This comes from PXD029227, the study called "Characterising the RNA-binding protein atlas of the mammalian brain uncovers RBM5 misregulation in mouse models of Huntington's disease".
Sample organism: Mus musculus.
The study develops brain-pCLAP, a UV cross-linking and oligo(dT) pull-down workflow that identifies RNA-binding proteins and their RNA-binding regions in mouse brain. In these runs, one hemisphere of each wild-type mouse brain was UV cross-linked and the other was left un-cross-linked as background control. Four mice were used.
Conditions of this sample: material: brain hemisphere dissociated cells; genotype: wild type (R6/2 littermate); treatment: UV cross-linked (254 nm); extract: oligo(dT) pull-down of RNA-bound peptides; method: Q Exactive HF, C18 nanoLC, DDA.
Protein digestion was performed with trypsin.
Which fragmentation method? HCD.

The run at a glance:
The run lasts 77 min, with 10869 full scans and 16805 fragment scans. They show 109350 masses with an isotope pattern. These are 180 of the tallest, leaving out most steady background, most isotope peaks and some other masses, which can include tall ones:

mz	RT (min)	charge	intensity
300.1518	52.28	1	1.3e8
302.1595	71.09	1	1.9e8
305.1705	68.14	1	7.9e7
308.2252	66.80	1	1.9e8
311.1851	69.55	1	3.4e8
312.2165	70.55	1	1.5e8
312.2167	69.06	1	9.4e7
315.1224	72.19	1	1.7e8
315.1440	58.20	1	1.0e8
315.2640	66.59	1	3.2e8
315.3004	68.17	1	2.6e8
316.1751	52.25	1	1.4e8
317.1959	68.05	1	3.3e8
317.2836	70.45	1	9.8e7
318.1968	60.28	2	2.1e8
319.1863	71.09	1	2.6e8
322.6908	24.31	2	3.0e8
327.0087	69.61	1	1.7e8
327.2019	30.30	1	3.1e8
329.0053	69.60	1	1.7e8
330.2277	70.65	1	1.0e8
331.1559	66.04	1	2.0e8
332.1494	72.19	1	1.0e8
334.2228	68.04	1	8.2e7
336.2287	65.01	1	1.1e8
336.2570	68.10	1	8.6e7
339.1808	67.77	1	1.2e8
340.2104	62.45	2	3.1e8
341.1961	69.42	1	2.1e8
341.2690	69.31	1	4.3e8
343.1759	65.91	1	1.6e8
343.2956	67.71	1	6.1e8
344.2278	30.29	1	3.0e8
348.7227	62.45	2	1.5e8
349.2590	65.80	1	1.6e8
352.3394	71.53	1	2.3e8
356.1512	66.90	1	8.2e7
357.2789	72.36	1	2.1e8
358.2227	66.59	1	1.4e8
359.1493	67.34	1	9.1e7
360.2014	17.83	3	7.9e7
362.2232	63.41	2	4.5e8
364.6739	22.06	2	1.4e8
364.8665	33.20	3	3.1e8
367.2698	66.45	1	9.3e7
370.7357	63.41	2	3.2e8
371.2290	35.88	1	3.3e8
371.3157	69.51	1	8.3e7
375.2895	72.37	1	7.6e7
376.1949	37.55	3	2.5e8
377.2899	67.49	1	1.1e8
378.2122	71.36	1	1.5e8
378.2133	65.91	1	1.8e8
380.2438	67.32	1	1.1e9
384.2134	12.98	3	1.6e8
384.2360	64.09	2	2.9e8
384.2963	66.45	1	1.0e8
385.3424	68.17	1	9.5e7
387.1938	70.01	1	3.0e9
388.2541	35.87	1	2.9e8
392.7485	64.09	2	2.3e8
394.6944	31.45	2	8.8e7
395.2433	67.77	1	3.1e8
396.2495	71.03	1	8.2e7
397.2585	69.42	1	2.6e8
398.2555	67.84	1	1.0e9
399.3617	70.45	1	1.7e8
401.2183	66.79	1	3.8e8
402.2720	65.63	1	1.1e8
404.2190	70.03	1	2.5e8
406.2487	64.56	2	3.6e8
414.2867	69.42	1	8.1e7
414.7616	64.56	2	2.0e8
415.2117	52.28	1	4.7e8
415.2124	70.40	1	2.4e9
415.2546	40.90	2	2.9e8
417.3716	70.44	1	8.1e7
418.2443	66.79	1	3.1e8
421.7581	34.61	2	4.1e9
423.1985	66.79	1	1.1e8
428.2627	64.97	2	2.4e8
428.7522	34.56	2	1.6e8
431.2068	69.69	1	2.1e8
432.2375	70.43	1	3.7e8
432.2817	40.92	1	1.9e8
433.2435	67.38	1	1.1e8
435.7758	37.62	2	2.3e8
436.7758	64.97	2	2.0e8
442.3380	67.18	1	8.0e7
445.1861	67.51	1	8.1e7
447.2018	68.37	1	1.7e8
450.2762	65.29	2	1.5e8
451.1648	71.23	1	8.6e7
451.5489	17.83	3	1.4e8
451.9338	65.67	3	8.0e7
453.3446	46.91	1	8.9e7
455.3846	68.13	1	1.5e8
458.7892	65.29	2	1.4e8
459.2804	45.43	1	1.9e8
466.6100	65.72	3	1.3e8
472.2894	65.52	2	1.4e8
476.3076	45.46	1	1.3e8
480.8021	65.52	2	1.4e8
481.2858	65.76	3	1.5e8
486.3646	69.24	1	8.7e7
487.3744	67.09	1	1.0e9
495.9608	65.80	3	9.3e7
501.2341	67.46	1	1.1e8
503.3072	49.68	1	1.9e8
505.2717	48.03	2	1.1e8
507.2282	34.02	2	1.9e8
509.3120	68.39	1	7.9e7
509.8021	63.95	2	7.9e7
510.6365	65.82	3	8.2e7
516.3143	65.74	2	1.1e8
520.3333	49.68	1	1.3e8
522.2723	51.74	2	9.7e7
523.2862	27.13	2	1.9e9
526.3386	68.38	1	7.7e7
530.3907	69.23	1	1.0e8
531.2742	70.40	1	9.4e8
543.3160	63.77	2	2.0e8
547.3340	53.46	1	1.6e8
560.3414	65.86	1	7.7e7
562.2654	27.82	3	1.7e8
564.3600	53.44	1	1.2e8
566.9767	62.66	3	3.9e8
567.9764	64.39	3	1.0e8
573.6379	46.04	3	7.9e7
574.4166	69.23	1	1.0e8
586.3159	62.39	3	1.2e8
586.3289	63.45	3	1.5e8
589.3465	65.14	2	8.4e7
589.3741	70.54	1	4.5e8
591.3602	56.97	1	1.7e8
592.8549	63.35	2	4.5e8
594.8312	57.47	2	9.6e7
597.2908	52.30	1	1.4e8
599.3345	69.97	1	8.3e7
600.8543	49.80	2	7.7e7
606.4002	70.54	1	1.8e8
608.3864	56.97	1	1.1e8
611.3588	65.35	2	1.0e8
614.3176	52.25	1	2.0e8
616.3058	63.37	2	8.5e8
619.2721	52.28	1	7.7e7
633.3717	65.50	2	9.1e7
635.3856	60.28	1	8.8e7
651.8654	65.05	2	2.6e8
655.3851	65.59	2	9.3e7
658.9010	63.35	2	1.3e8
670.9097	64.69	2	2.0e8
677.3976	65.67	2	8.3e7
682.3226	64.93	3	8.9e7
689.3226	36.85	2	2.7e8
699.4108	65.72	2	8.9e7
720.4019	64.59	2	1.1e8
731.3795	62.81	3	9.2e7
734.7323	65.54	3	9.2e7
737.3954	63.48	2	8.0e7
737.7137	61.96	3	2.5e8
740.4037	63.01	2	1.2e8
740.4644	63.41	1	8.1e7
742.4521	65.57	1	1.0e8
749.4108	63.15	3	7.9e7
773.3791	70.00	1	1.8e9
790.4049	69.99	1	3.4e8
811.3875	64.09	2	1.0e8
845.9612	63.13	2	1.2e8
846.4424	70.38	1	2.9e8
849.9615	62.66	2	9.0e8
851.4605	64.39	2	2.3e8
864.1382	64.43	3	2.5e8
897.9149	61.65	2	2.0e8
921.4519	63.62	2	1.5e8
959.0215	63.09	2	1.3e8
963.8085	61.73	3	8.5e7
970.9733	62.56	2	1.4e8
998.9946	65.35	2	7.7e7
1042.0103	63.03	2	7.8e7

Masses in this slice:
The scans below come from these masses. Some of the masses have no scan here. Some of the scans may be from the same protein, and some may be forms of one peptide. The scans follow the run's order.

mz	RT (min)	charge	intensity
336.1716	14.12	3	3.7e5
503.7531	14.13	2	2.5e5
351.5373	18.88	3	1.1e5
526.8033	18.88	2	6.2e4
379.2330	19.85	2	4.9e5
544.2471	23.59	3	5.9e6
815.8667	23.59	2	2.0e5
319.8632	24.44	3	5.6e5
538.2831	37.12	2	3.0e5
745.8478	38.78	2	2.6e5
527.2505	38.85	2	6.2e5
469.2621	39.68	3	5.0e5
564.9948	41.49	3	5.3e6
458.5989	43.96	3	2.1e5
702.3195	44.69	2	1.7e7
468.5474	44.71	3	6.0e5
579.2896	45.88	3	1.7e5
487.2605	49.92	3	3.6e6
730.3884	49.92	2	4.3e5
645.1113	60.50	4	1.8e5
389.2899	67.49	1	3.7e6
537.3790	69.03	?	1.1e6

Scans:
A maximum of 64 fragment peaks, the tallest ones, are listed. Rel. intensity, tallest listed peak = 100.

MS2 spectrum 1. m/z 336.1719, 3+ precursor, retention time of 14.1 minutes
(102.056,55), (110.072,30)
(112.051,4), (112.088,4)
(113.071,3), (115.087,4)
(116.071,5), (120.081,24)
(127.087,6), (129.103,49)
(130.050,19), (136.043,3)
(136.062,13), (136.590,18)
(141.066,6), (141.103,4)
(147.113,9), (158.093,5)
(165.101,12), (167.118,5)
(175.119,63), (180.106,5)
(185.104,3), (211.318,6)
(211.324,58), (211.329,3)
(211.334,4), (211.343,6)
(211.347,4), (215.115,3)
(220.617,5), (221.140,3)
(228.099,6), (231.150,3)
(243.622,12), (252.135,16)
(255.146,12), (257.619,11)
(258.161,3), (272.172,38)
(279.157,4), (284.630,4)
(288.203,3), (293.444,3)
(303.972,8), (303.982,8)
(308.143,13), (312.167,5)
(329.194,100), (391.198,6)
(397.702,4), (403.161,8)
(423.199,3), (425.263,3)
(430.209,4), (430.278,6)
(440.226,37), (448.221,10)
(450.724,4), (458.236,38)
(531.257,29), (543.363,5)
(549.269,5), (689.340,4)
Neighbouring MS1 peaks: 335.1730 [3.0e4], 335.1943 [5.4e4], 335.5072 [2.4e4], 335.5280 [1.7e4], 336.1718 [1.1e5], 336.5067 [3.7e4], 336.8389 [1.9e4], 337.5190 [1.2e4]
Ions assigned:
y3: 329.194
y1: 175.119
immonium E: 102.056
y4: 458.236
y2: 272.172
y4-H2O: 440.226
b5-H2O: 531.257
immonium F: 120.081
y2(2+): 136.590
y2-NH3: 255.146
y3(2+): 165.101
b4: 448.221
b3: 391.198
y3-NH3: 312.167
y1-NH3: 158.093
y4-H2O(2+): 220.617
b5: 549.269
b4-H2O: 430.209
immonium R-NH3: 112.088
b2-H2O: 258.161
Ranked matches: {"KFDGTEGPR": "high, 99%"}

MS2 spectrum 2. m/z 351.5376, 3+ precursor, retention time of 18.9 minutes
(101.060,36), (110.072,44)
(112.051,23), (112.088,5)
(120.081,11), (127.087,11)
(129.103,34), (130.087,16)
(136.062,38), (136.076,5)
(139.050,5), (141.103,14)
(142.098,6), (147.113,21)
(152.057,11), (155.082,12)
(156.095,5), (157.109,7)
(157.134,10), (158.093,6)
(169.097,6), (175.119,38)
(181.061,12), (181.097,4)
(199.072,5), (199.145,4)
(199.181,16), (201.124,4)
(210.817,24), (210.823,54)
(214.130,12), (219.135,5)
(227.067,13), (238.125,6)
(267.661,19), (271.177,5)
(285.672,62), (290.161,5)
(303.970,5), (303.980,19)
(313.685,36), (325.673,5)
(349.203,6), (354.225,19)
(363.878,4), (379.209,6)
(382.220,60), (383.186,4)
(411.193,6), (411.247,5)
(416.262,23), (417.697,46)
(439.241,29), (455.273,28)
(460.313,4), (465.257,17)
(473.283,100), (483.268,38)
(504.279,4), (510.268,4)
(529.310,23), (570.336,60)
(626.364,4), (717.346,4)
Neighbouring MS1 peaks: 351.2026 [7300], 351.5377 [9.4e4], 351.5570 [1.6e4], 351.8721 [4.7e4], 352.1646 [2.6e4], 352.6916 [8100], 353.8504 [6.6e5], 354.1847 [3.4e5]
Ions assigned:
y5: 473.283
y6(2+): 285.672
b4: 382.220
y6: 570.336
y1: 175.119
b5: 483.268
a5: 455.273
y4: 416.262
a4: 354.225
b5-H2O: 465.257
b2: 214.130
y1-H2O: 157.109
y1-NH3: 158.093
b3(2+): 156.095
y2-NH3: 271.177
immonium R-NH3: 112.088
Ranked matches: {"RGPATPGGALR": "high, 99%"}

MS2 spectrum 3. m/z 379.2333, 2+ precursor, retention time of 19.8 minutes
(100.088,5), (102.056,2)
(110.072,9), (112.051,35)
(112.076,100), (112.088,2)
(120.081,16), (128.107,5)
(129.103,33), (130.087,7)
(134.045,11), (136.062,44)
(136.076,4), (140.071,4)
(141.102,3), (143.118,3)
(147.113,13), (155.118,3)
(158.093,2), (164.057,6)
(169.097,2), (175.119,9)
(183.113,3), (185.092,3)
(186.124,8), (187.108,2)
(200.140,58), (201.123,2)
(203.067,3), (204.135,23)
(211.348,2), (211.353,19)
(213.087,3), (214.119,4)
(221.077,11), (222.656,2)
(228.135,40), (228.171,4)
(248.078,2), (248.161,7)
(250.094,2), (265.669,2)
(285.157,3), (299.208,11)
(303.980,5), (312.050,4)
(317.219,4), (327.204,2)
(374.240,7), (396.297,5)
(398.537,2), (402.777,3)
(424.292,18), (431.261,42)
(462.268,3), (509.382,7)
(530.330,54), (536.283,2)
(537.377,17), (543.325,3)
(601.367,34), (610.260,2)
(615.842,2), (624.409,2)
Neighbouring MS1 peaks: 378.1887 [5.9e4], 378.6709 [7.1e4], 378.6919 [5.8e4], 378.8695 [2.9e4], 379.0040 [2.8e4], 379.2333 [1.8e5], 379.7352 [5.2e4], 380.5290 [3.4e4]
Ions assigned:
a2: 200.140
y6: 530.330
y5: 431.261
b2: 228.135
y7: 601.367
a1: 129.103
y2: 204.135
y1: 147.113
a3: 299.208
y2-H2O: 186.124
y4: 374.240
y1-NH3: 130.087
int(VGG): 214.119
y3: 317.219
int(AVGG): 285.157
y6(2+): 265.669
b3: 327.204
y2-NH3: 187.108
Ranked matches: {"K[Formyl]AVGGLGK": "medium, 65%", "[Formyl]-KAVGGLGK": "very low, 25%"}

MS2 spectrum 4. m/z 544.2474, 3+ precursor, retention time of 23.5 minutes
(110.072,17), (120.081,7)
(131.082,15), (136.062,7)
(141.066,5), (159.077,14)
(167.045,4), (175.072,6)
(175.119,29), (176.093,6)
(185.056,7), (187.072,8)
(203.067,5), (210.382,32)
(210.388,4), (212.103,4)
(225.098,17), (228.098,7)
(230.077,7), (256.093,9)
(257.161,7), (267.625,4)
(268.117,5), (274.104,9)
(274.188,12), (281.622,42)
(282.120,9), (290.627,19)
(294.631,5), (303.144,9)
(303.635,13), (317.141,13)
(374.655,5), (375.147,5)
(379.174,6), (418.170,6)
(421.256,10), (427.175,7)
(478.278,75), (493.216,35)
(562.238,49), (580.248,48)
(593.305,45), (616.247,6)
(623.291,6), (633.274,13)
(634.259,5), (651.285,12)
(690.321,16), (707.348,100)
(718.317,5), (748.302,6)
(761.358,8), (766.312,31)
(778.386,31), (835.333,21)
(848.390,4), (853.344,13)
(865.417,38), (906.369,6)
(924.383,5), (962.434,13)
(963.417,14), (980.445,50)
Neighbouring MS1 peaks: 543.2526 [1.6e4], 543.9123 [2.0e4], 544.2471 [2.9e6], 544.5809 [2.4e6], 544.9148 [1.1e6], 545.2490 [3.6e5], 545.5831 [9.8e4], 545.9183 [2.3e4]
Ions assigned:
y6: 707.348
y4: 478.278
y9: 980.445
b6-H2O: 562.238
b6: 580.248
y5: 593.305
b6-H2O(2+): 281.622
y8: 865.417
b5: 493.216
b8: 766.312
y7: 778.386
y1: 175.119
b9-H2O: 835.333
b6(2+): 290.627
b2: 225.098
immonium H: 110.072
y6-NH3: 690.321
int(SA-CO): 131.082
y9-NH3: 963.417
int(SA): 159.077
b7-H2O(2+): 317.141
b9: 853.344
b7-H2O: 633.274
y9-H2O: 962.434
y2: 274.188
b7: 651.285
y3: 421.256
b3: 282.120
int(SAD-H2O): 256.093
int(SAD): 274.104
y7-NH3: 761.358
int(AD): 187.072
b9(2+): 427.175
int(ND): 230.077
y2-NH3: 257.161
immonium F: 120.081
int(DS-H2O): 185.056
b9-H2O(2+): 418.170
b8-H2O: 748.302
a7: 623.291
b4: 379.174
int(DS-CO): 175.072
b10-H2O: 906.369
b8-H2O(2+): 374.655
b10: 924.383
int(SA-H2O): 141.066
int(DS): 203.067
b8-NH3(2+): 375.147
b7-NH3: 634.259
y8-NH3: 848.390
int(PN): 212.103
Ranked matches: {"HSGPNSADSANDGFVR": "high, 99%"}

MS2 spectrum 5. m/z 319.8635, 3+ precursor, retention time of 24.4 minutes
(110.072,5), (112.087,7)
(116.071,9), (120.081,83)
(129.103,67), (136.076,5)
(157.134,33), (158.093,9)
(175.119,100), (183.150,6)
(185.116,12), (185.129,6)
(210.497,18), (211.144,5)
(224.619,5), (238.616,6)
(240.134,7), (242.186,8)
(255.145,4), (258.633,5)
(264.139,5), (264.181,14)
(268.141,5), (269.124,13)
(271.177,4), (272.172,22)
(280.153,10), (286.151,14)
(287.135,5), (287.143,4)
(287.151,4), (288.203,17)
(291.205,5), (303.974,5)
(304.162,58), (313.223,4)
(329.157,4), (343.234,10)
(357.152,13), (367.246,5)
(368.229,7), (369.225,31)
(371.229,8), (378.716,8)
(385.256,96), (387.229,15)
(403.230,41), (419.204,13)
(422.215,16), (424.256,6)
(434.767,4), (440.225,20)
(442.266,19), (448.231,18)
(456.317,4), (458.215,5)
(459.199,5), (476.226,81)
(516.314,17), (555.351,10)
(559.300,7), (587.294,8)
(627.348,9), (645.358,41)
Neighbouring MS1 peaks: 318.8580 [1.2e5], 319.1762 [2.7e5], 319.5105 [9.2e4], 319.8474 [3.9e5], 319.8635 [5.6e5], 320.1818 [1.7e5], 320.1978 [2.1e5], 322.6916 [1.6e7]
Ions assigned:
y1: 175.119
y2: 304.162
y5: 645.358
y3: 403.230
a2: 157.134
b4: 442.266
y4: 516.314
y6(2+): 387.229
y2-H2O: 286.151
b5: 555.351
y5-H2O: 627.348
y1-NH3: 158.093
int(LKE): 371.229
y6-NH3(2+): 378.716
immonium R-NH3: 112.087
b4-H2O: 424.256
b2: 185.129
y2-NH3: 287.135
y7-H2O(2+): 434.767
b3: 313.223
Ranked matches: {"ALKEIVER": "high, 99%"}

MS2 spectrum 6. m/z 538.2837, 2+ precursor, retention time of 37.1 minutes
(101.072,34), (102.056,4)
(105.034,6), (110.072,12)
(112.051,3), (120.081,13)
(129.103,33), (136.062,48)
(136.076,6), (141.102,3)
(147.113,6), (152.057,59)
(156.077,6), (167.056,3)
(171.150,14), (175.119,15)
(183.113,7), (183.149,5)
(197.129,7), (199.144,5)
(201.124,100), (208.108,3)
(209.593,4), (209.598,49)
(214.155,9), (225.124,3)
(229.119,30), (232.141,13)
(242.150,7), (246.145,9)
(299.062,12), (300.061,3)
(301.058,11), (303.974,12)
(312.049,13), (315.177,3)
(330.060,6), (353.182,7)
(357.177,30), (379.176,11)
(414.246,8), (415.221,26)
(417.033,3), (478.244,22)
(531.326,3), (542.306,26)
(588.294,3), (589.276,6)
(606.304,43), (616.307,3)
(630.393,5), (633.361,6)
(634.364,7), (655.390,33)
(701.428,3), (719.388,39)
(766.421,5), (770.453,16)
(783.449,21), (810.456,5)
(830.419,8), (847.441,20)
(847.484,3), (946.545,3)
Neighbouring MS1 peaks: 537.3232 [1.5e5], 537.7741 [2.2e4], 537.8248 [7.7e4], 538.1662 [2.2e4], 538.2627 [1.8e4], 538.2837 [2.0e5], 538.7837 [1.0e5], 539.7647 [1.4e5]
Ions assigned:
a2: 201.124
y5: 606.304
y6: 719.388
immonium Q: 101.072
y6-CH4SO: 655.390
b3: 357.177
b2: 229.119
y5-CH4SO: 542.306
y4: 478.244
y7-CH4SO: 783.449
y7: 847.441
y1: 175.119
y2: 232.141
y3: 379.176
y4-CH4SO: 414.246
y7-NH3: 830.419
y5-NH3: 589.276
y3-CH4SO: 315.177
Ranked matches: {"DIQIQVM[Oxidation]GR": "high, 99%"}

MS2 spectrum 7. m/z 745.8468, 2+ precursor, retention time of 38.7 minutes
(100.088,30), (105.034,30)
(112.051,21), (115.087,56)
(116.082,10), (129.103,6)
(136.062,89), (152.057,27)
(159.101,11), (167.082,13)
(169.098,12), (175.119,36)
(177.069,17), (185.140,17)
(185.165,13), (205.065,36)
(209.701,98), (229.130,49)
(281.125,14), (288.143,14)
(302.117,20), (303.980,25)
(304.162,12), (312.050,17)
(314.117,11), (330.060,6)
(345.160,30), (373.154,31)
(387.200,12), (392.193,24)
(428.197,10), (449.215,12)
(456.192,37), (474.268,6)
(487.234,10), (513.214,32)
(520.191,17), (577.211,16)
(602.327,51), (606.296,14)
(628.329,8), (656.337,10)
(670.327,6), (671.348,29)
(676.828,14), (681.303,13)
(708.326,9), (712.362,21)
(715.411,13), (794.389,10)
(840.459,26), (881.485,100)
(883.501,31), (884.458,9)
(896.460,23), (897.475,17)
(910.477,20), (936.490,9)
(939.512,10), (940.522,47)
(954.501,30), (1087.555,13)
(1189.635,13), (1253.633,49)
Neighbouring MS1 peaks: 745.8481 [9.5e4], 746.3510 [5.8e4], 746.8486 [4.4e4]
Ions assigned: no ion series assigned
Ranked matches: unknown

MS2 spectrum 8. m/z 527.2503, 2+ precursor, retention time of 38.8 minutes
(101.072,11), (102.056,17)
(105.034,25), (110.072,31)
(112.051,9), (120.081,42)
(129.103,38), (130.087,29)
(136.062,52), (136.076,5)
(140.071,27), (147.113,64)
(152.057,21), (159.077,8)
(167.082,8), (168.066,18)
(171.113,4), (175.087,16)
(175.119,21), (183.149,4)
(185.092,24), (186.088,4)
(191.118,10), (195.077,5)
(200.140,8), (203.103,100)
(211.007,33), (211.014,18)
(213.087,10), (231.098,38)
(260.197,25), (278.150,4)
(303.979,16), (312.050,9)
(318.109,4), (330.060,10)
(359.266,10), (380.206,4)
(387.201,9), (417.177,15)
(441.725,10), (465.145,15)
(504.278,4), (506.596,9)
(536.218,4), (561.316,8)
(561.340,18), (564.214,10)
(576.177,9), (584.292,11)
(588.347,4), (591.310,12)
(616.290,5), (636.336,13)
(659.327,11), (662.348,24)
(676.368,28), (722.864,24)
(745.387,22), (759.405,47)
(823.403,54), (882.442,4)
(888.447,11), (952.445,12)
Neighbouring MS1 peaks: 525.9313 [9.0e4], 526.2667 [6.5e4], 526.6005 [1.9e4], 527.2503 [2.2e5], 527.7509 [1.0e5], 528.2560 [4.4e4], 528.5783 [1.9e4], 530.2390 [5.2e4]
Ions assigned:
a2: 203.103
y1: 147.113
y6: 823.403
y6-CH4SO: 759.405
b2: 231.098
y1-H2O: 129.103
y1-NH3: 130.087
y5: 676.368
y2: 260.197
y4: 561.340
immonium E: 102.056
int(M[Oxidation]DW[Oxidation]): 465.145
int(DW[Oxidation]V): 417.177
y7: 952.445
y7-CH4SO: 888.447
int(M[Oxidation]DW[Oxidation]V): 564.214
y3: 359.266
b2-H2O: 213.087
Ranked matches: {"TEM[Oxidation]DW[Oxidation]VLK": "fairly high, 90%"}

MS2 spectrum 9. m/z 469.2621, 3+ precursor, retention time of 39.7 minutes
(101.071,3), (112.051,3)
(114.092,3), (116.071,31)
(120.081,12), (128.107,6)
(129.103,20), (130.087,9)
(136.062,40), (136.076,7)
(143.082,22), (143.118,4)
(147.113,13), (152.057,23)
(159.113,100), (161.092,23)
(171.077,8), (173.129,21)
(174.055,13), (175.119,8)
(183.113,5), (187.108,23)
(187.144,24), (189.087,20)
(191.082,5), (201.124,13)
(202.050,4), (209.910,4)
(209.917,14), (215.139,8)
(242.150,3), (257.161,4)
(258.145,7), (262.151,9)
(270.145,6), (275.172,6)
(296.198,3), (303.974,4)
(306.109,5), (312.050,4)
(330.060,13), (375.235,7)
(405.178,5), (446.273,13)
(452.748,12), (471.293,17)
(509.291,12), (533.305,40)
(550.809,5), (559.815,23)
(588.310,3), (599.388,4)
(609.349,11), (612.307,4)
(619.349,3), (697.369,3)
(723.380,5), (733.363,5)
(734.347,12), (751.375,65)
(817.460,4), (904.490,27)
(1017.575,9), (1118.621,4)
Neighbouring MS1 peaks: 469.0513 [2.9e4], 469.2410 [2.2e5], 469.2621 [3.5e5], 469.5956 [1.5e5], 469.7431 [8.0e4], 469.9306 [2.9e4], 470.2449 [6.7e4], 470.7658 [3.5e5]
Ions assigned:
y7: 904.490
y9(2+): 559.815
a2: 161.092
y1-H2O: 129.103
b2: 189.087
y4: 471.293
y1: 147.113
y8(2+): 509.291
y7(2+): 452.748
y10(2+): 609.349
y8: 1017.575
y1-NH3: 130.087
b2-H2O: 171.077
y2-NH3: 258.145
b3-H2O: 270.145
y2: 275.172
y9-H2O(2+): 550.809
y9: 1118.621
y5: 599.388
y6: 817.460
y2-H2O: 257.161
immonium Q: 101.071
Ranked matches: {"STVTLSW[Dioxidation]KPVQK": "fairly high, 90%"}

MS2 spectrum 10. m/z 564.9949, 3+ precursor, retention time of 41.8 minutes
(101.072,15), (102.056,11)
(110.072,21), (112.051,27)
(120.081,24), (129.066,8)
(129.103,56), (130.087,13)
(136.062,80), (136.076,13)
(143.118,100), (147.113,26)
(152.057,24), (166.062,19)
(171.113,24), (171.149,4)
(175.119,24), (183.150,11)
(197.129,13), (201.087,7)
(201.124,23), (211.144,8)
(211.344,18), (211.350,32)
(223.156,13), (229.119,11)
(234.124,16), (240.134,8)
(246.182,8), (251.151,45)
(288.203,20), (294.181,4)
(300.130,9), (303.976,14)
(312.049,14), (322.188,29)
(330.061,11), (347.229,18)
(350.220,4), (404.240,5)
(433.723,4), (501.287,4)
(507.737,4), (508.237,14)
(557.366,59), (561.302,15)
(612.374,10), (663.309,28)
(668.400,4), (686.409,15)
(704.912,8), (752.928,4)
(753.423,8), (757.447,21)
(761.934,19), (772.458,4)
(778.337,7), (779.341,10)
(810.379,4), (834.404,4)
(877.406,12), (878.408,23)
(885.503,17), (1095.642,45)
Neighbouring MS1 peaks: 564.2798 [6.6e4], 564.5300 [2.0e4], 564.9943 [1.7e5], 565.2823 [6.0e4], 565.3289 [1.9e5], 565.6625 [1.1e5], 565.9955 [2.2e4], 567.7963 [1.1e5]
Ions assigned:
a2: 143.118
y5: 557.366
y1-H2O: 129.103
y11: 1095.642
y1: 147.113
b2: 171.113
y7: 757.447
y15(2+): 761.934
y3: 347.229
y9: 885.503
y6: 686.409
immonium Q: 101.072
y1-NH3: 130.087
immonium E: 102.056
y12(2+): 612.374
int(NGQ): 300.130
y2: 246.182
y15-NH3(2+): 753.423
y14(2+): 704.912
y6-H2O: 668.400
y15-H2O(2+): 752.928
Ranked matches: {"GLNGQKPLGAAEPITVK": "high, 99%"}

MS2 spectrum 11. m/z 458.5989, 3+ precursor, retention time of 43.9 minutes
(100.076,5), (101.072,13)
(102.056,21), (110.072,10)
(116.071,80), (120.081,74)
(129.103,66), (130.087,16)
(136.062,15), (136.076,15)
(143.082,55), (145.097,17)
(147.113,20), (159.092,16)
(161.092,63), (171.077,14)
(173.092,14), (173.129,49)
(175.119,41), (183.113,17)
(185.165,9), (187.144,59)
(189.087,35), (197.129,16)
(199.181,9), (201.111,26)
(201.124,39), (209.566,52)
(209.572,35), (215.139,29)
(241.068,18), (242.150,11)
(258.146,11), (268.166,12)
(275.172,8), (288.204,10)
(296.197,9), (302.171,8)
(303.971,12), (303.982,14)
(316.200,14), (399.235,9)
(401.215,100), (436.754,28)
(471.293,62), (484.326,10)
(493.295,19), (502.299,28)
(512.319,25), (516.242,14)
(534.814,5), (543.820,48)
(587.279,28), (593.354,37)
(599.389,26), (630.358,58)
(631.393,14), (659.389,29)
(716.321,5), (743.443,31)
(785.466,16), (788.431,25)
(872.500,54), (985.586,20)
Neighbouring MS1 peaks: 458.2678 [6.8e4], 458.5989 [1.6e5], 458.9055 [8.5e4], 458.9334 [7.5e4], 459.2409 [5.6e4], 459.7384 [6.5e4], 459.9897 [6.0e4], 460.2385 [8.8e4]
Relative to scan 9, the neutral mass is about 31.99 Da lighter. Recurring here: that scan's b2, y1, y2, y4 and y5. Shifted by that mass, divided by the ion's charge: that scan's y6 to 785.466, y7 to 872.500, y7(2+) to 436.754, y8 to 985.586, y8(2+) to 493.295.
Ions assigned:
y1-H2O: 129.103
a2: 161.092
y4: 471.293
y7: 872.500
y9(2+): 543.820
y10(2+): 593.354
b2: 189.087
y7(2+): 436.754
y5: 599.389
y8: 985.586
y1: 147.113
y8(2+): 493.295
immonium W: 159.092
y1-NH3: 130.087
y6: 785.466
b2-H2O: 171.077
immonium Q: 101.072
y2-NH3: 258.146
y2: 275.172
int(TVT): 302.171
y9-H2O(2+): 534.814
Ranked matches: {"STVTLSWKPVQK": "high, 99%"}

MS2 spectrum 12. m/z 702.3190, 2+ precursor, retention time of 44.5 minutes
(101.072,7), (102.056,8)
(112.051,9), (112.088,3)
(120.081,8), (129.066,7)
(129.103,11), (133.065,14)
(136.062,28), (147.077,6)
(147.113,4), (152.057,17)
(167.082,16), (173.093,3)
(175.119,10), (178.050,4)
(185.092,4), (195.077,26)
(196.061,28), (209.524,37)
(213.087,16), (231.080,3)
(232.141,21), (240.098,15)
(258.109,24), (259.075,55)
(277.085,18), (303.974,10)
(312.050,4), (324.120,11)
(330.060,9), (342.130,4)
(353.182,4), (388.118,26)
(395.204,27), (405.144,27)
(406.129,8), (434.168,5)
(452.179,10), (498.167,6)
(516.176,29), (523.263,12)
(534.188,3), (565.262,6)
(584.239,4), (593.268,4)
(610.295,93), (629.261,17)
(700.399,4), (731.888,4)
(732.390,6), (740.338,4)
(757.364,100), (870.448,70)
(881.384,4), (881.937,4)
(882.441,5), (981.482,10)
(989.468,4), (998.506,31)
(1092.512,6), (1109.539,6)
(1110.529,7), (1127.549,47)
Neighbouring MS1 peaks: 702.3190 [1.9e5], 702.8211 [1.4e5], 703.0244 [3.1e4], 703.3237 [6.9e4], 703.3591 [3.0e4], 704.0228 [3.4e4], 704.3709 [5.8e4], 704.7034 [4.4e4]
Ions assigned:
y6: 757.364
y5: 610.295
y7: 870.448
b2-H2O: 259.075
y9: 1127.549
y8: 998.506
b4-H2O: 516.176
y3: 395.204
int(M[Oxidation]EQ): 405.144
b3-H2O: 388.118
int(EQ): 258.109
y2: 232.141
b2: 277.085
b5-H2O: 629.261
b2-CH4SO: 213.087
int(EQ-H2O): 240.098
y4: 523.263
y8-NH3: 981.482
y1: 175.119
immonium F: 120.081
a1: 102.056
b3: 406.129
immonium Q: 101.072
y9-NH3: 1110.529
y9-H2O: 1109.539
b3-CH4SO: 342.130
y5-NH3: 593.268
y6-NH3: 740.338
b4: 534.188
immonium R-NH3: 112.088
Ranked matches: {"EM[Oxidation]EQLFSQYGR": "high, 99%"}

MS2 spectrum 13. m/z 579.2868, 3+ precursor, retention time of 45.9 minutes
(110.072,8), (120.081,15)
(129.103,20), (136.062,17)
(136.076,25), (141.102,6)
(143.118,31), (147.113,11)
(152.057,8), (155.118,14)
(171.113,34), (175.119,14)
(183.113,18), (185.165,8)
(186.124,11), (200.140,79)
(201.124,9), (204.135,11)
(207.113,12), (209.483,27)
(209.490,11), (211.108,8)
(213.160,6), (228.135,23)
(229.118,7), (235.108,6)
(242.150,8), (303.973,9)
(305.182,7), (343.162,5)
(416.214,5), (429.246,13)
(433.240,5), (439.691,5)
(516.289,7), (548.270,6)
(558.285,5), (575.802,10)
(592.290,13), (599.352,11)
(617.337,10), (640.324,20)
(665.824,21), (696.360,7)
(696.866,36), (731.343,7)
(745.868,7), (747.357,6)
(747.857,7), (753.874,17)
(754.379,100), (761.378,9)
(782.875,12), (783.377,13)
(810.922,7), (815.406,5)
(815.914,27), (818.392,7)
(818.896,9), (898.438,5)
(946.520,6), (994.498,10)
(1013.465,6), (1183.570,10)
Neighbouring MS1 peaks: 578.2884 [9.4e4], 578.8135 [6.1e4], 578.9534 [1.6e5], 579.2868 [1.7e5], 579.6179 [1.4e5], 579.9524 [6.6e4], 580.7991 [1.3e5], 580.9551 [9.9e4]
Ions assigned:
b2: 171.113
a2: 143.118
immonium Y: 136.076
y12(2+): 665.824
y1-H2O: 129.103
immonium F: 120.081
y11(2+): 592.290
y14(2+) 13C: 783.377
y14(2+): 782.875
y2-H2O: 186.124
y1: 147.113
y2: 204.135
y11: 1183.570
y15(2+) 13C: 818.896
y7: 761.378
b3: 242.150
immonium H: 110.072
y3: 305.182
y15(2+): 818.392
y13(2+) 13C: 747.857
y13(2+): 747.357
y5: 548.270
y9: 1013.465
y4: 433.240
y4-NH3: 416.214
y8: 898.438
int(VDQ): 343.162
Ranked matches: {"VAAYFGLDHNVDQTGK picked at isotope +1": "high, 99%"}

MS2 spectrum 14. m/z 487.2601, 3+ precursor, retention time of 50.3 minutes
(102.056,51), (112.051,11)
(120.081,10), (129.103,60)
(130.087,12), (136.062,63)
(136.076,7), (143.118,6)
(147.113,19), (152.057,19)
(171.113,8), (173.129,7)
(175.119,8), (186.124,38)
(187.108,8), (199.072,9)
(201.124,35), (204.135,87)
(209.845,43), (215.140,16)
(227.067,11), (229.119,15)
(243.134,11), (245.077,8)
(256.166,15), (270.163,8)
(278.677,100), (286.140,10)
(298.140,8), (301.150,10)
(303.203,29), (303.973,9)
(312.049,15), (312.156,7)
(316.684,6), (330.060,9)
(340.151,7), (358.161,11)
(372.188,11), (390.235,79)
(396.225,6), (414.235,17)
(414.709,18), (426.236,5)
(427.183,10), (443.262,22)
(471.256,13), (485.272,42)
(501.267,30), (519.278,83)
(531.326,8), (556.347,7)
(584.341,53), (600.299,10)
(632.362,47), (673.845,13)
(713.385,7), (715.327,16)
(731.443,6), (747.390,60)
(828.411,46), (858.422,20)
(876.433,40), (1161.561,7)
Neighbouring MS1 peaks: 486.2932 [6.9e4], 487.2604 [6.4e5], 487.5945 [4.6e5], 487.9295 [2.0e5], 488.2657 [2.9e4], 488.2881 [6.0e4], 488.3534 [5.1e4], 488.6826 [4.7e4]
Ions assigned:
y2: 204.135
y5: 519.278
y4: 390.235
y7: 747.390
y1-H2O: 129.103
b6: 584.341
immonium E: 102.056
y6: 632.362
b8: 828.411
b5: 485.272
y8: 876.433
y2-H2O: 186.124
int(VE-CO): 201.124
y5-H2O: 501.267
y3: 303.203
y8-H2O: 858.422
y1: 147.113
b8(2+): 414.709
b4: 414.235
int(LE-CO): 215.140
int(VE): 229.119
b9(2+): 471.256
y13(2+): 673.845
y1-NH3: 130.087
int(ED-H2O): 227.067
int(GKDA): 372.188
int(EDL): 358.161
int(LE): 243.134
int(DAV): 286.140
int(GKD): 301.150
int(ED): 245.077
y2-NH3: 187.108
b2: 171.113
a6: 556.347
b7: 713.385
y11: 1161.561
int(EDL-H2O): 340.151
b4-H2O: 396.225
y6(2+): 316.684
a2: 143.118
Ranked matches: {"LGKDAVEDLESVGK": "high, 99%"}

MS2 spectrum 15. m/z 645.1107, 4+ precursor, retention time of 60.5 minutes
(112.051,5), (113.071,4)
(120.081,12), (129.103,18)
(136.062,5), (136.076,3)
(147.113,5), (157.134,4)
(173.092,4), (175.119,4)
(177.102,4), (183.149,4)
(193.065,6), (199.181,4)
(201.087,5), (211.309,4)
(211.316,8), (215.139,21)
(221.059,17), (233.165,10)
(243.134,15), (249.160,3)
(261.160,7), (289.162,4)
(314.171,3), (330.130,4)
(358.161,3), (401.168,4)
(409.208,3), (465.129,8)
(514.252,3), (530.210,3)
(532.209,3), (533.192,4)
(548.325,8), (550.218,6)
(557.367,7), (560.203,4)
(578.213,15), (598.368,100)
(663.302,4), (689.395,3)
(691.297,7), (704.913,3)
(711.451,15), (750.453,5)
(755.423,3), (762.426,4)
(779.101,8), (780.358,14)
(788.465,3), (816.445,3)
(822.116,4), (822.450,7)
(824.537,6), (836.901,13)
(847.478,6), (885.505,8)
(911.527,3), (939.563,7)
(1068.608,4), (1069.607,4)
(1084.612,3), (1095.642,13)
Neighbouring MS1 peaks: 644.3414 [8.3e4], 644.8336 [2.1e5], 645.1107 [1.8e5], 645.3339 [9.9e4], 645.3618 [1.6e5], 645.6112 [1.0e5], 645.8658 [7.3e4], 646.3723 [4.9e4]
Compared with scan 10, this peptide measures about 884.45 Da heavier. Shared peaks include that scan's y1, y5, y9, y11 and y14(2+).
Ions assigned:
a2: 215.139
y1-H2O: 129.103
b2: 243.134
y11: 1095.642
y9: 885.505
y23(3+): 779.101
y11(2+): 548.325
y24(3+) 13C: 822.450
y5: 557.367
y17(2+): 847.478
y1: 147.113
int(AEEA): 401.168
y24(3+): 822.116
int(EAE): 330.130
y15(2+): 762.426
y18(2+): 911.527
y22(3+): 755.423
y14(2+): 704.913
b3: 314.171
Ranked matches: {"IEAEEAIKGLN[Deamidated]GQKPLGAAEPITVK": "fairly high, 90%"}

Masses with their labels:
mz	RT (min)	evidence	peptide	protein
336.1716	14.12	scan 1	KFDGTEGPR	Larp1
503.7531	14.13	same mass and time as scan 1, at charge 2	KFDGTEGPR	Larp1
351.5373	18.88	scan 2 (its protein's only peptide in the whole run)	RGPATPGGALR	Smim39 (rests on one peptide)
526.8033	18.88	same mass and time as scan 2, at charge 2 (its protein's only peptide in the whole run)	RGPATPGGALR	Smim39 (rests on one peptide)
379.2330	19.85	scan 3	K[Formyl]AVGGLGK (site uncertain)	DCD of Homo sapiens, a contaminant
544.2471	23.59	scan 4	HSGPNSADSANDGFVR	Hnrnpf
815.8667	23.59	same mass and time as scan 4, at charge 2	HSGPNSADSANDGFVR	Hnrnpf
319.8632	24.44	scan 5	ALKEIVER	Caprin1
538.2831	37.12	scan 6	DIQIQVM[Oxidation]GR	Cap2
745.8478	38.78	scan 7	unassigned	-
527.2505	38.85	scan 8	TEM[Oxidation]DW[Oxidation]VLK	Hnrnpf
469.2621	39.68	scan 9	STVTLSW[Dioxidation]KPVQK	Api5
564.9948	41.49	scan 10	GLNGQKPLGAAEPITVK	Elavl3
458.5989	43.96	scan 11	STVTLSWKPVQK	Api5
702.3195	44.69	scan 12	EM[Oxidation]EQLFSQYGR	Elavl3
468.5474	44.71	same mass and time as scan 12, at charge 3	EM[Oxidation]EQLFSQYGR	Elavl3
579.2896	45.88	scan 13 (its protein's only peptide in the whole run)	VAAYFGLDHNVDQTGK picked at isotope +1	Arpp21 (rests on one peptide)
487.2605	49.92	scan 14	LGKDAVEDLESVGK	DCD of Homo sapiens, a contaminant
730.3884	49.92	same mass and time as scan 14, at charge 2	LGKDAVEDLESVGK	DCD of Homo sapiens, a contaminant
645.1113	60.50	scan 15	IEAEEAIKGLN[Deamidated]GQKPLGAAEPITVK	Elavl3
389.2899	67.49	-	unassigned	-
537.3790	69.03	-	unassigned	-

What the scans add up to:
- Scans 3 and 14: 2 peptides of Dermcidin (DCD, P81605, Homo sapiens), a common contaminant. These scans cover residues 75-96 of its 110 residues.
- Scans 4 and 8: 2 peptides of Heterogeneous nuclear ribonucleoprotein F (Hnrnpf, Q9Z2X1). These scans cover residues 91-114 of its 415 residues.
- Scans 10, 12 and 15: 3 peptides of ELAV-like protein 3 (Elavl3, Q60900). These scans cover residues 140-150 and 177-201 of its 367 residues.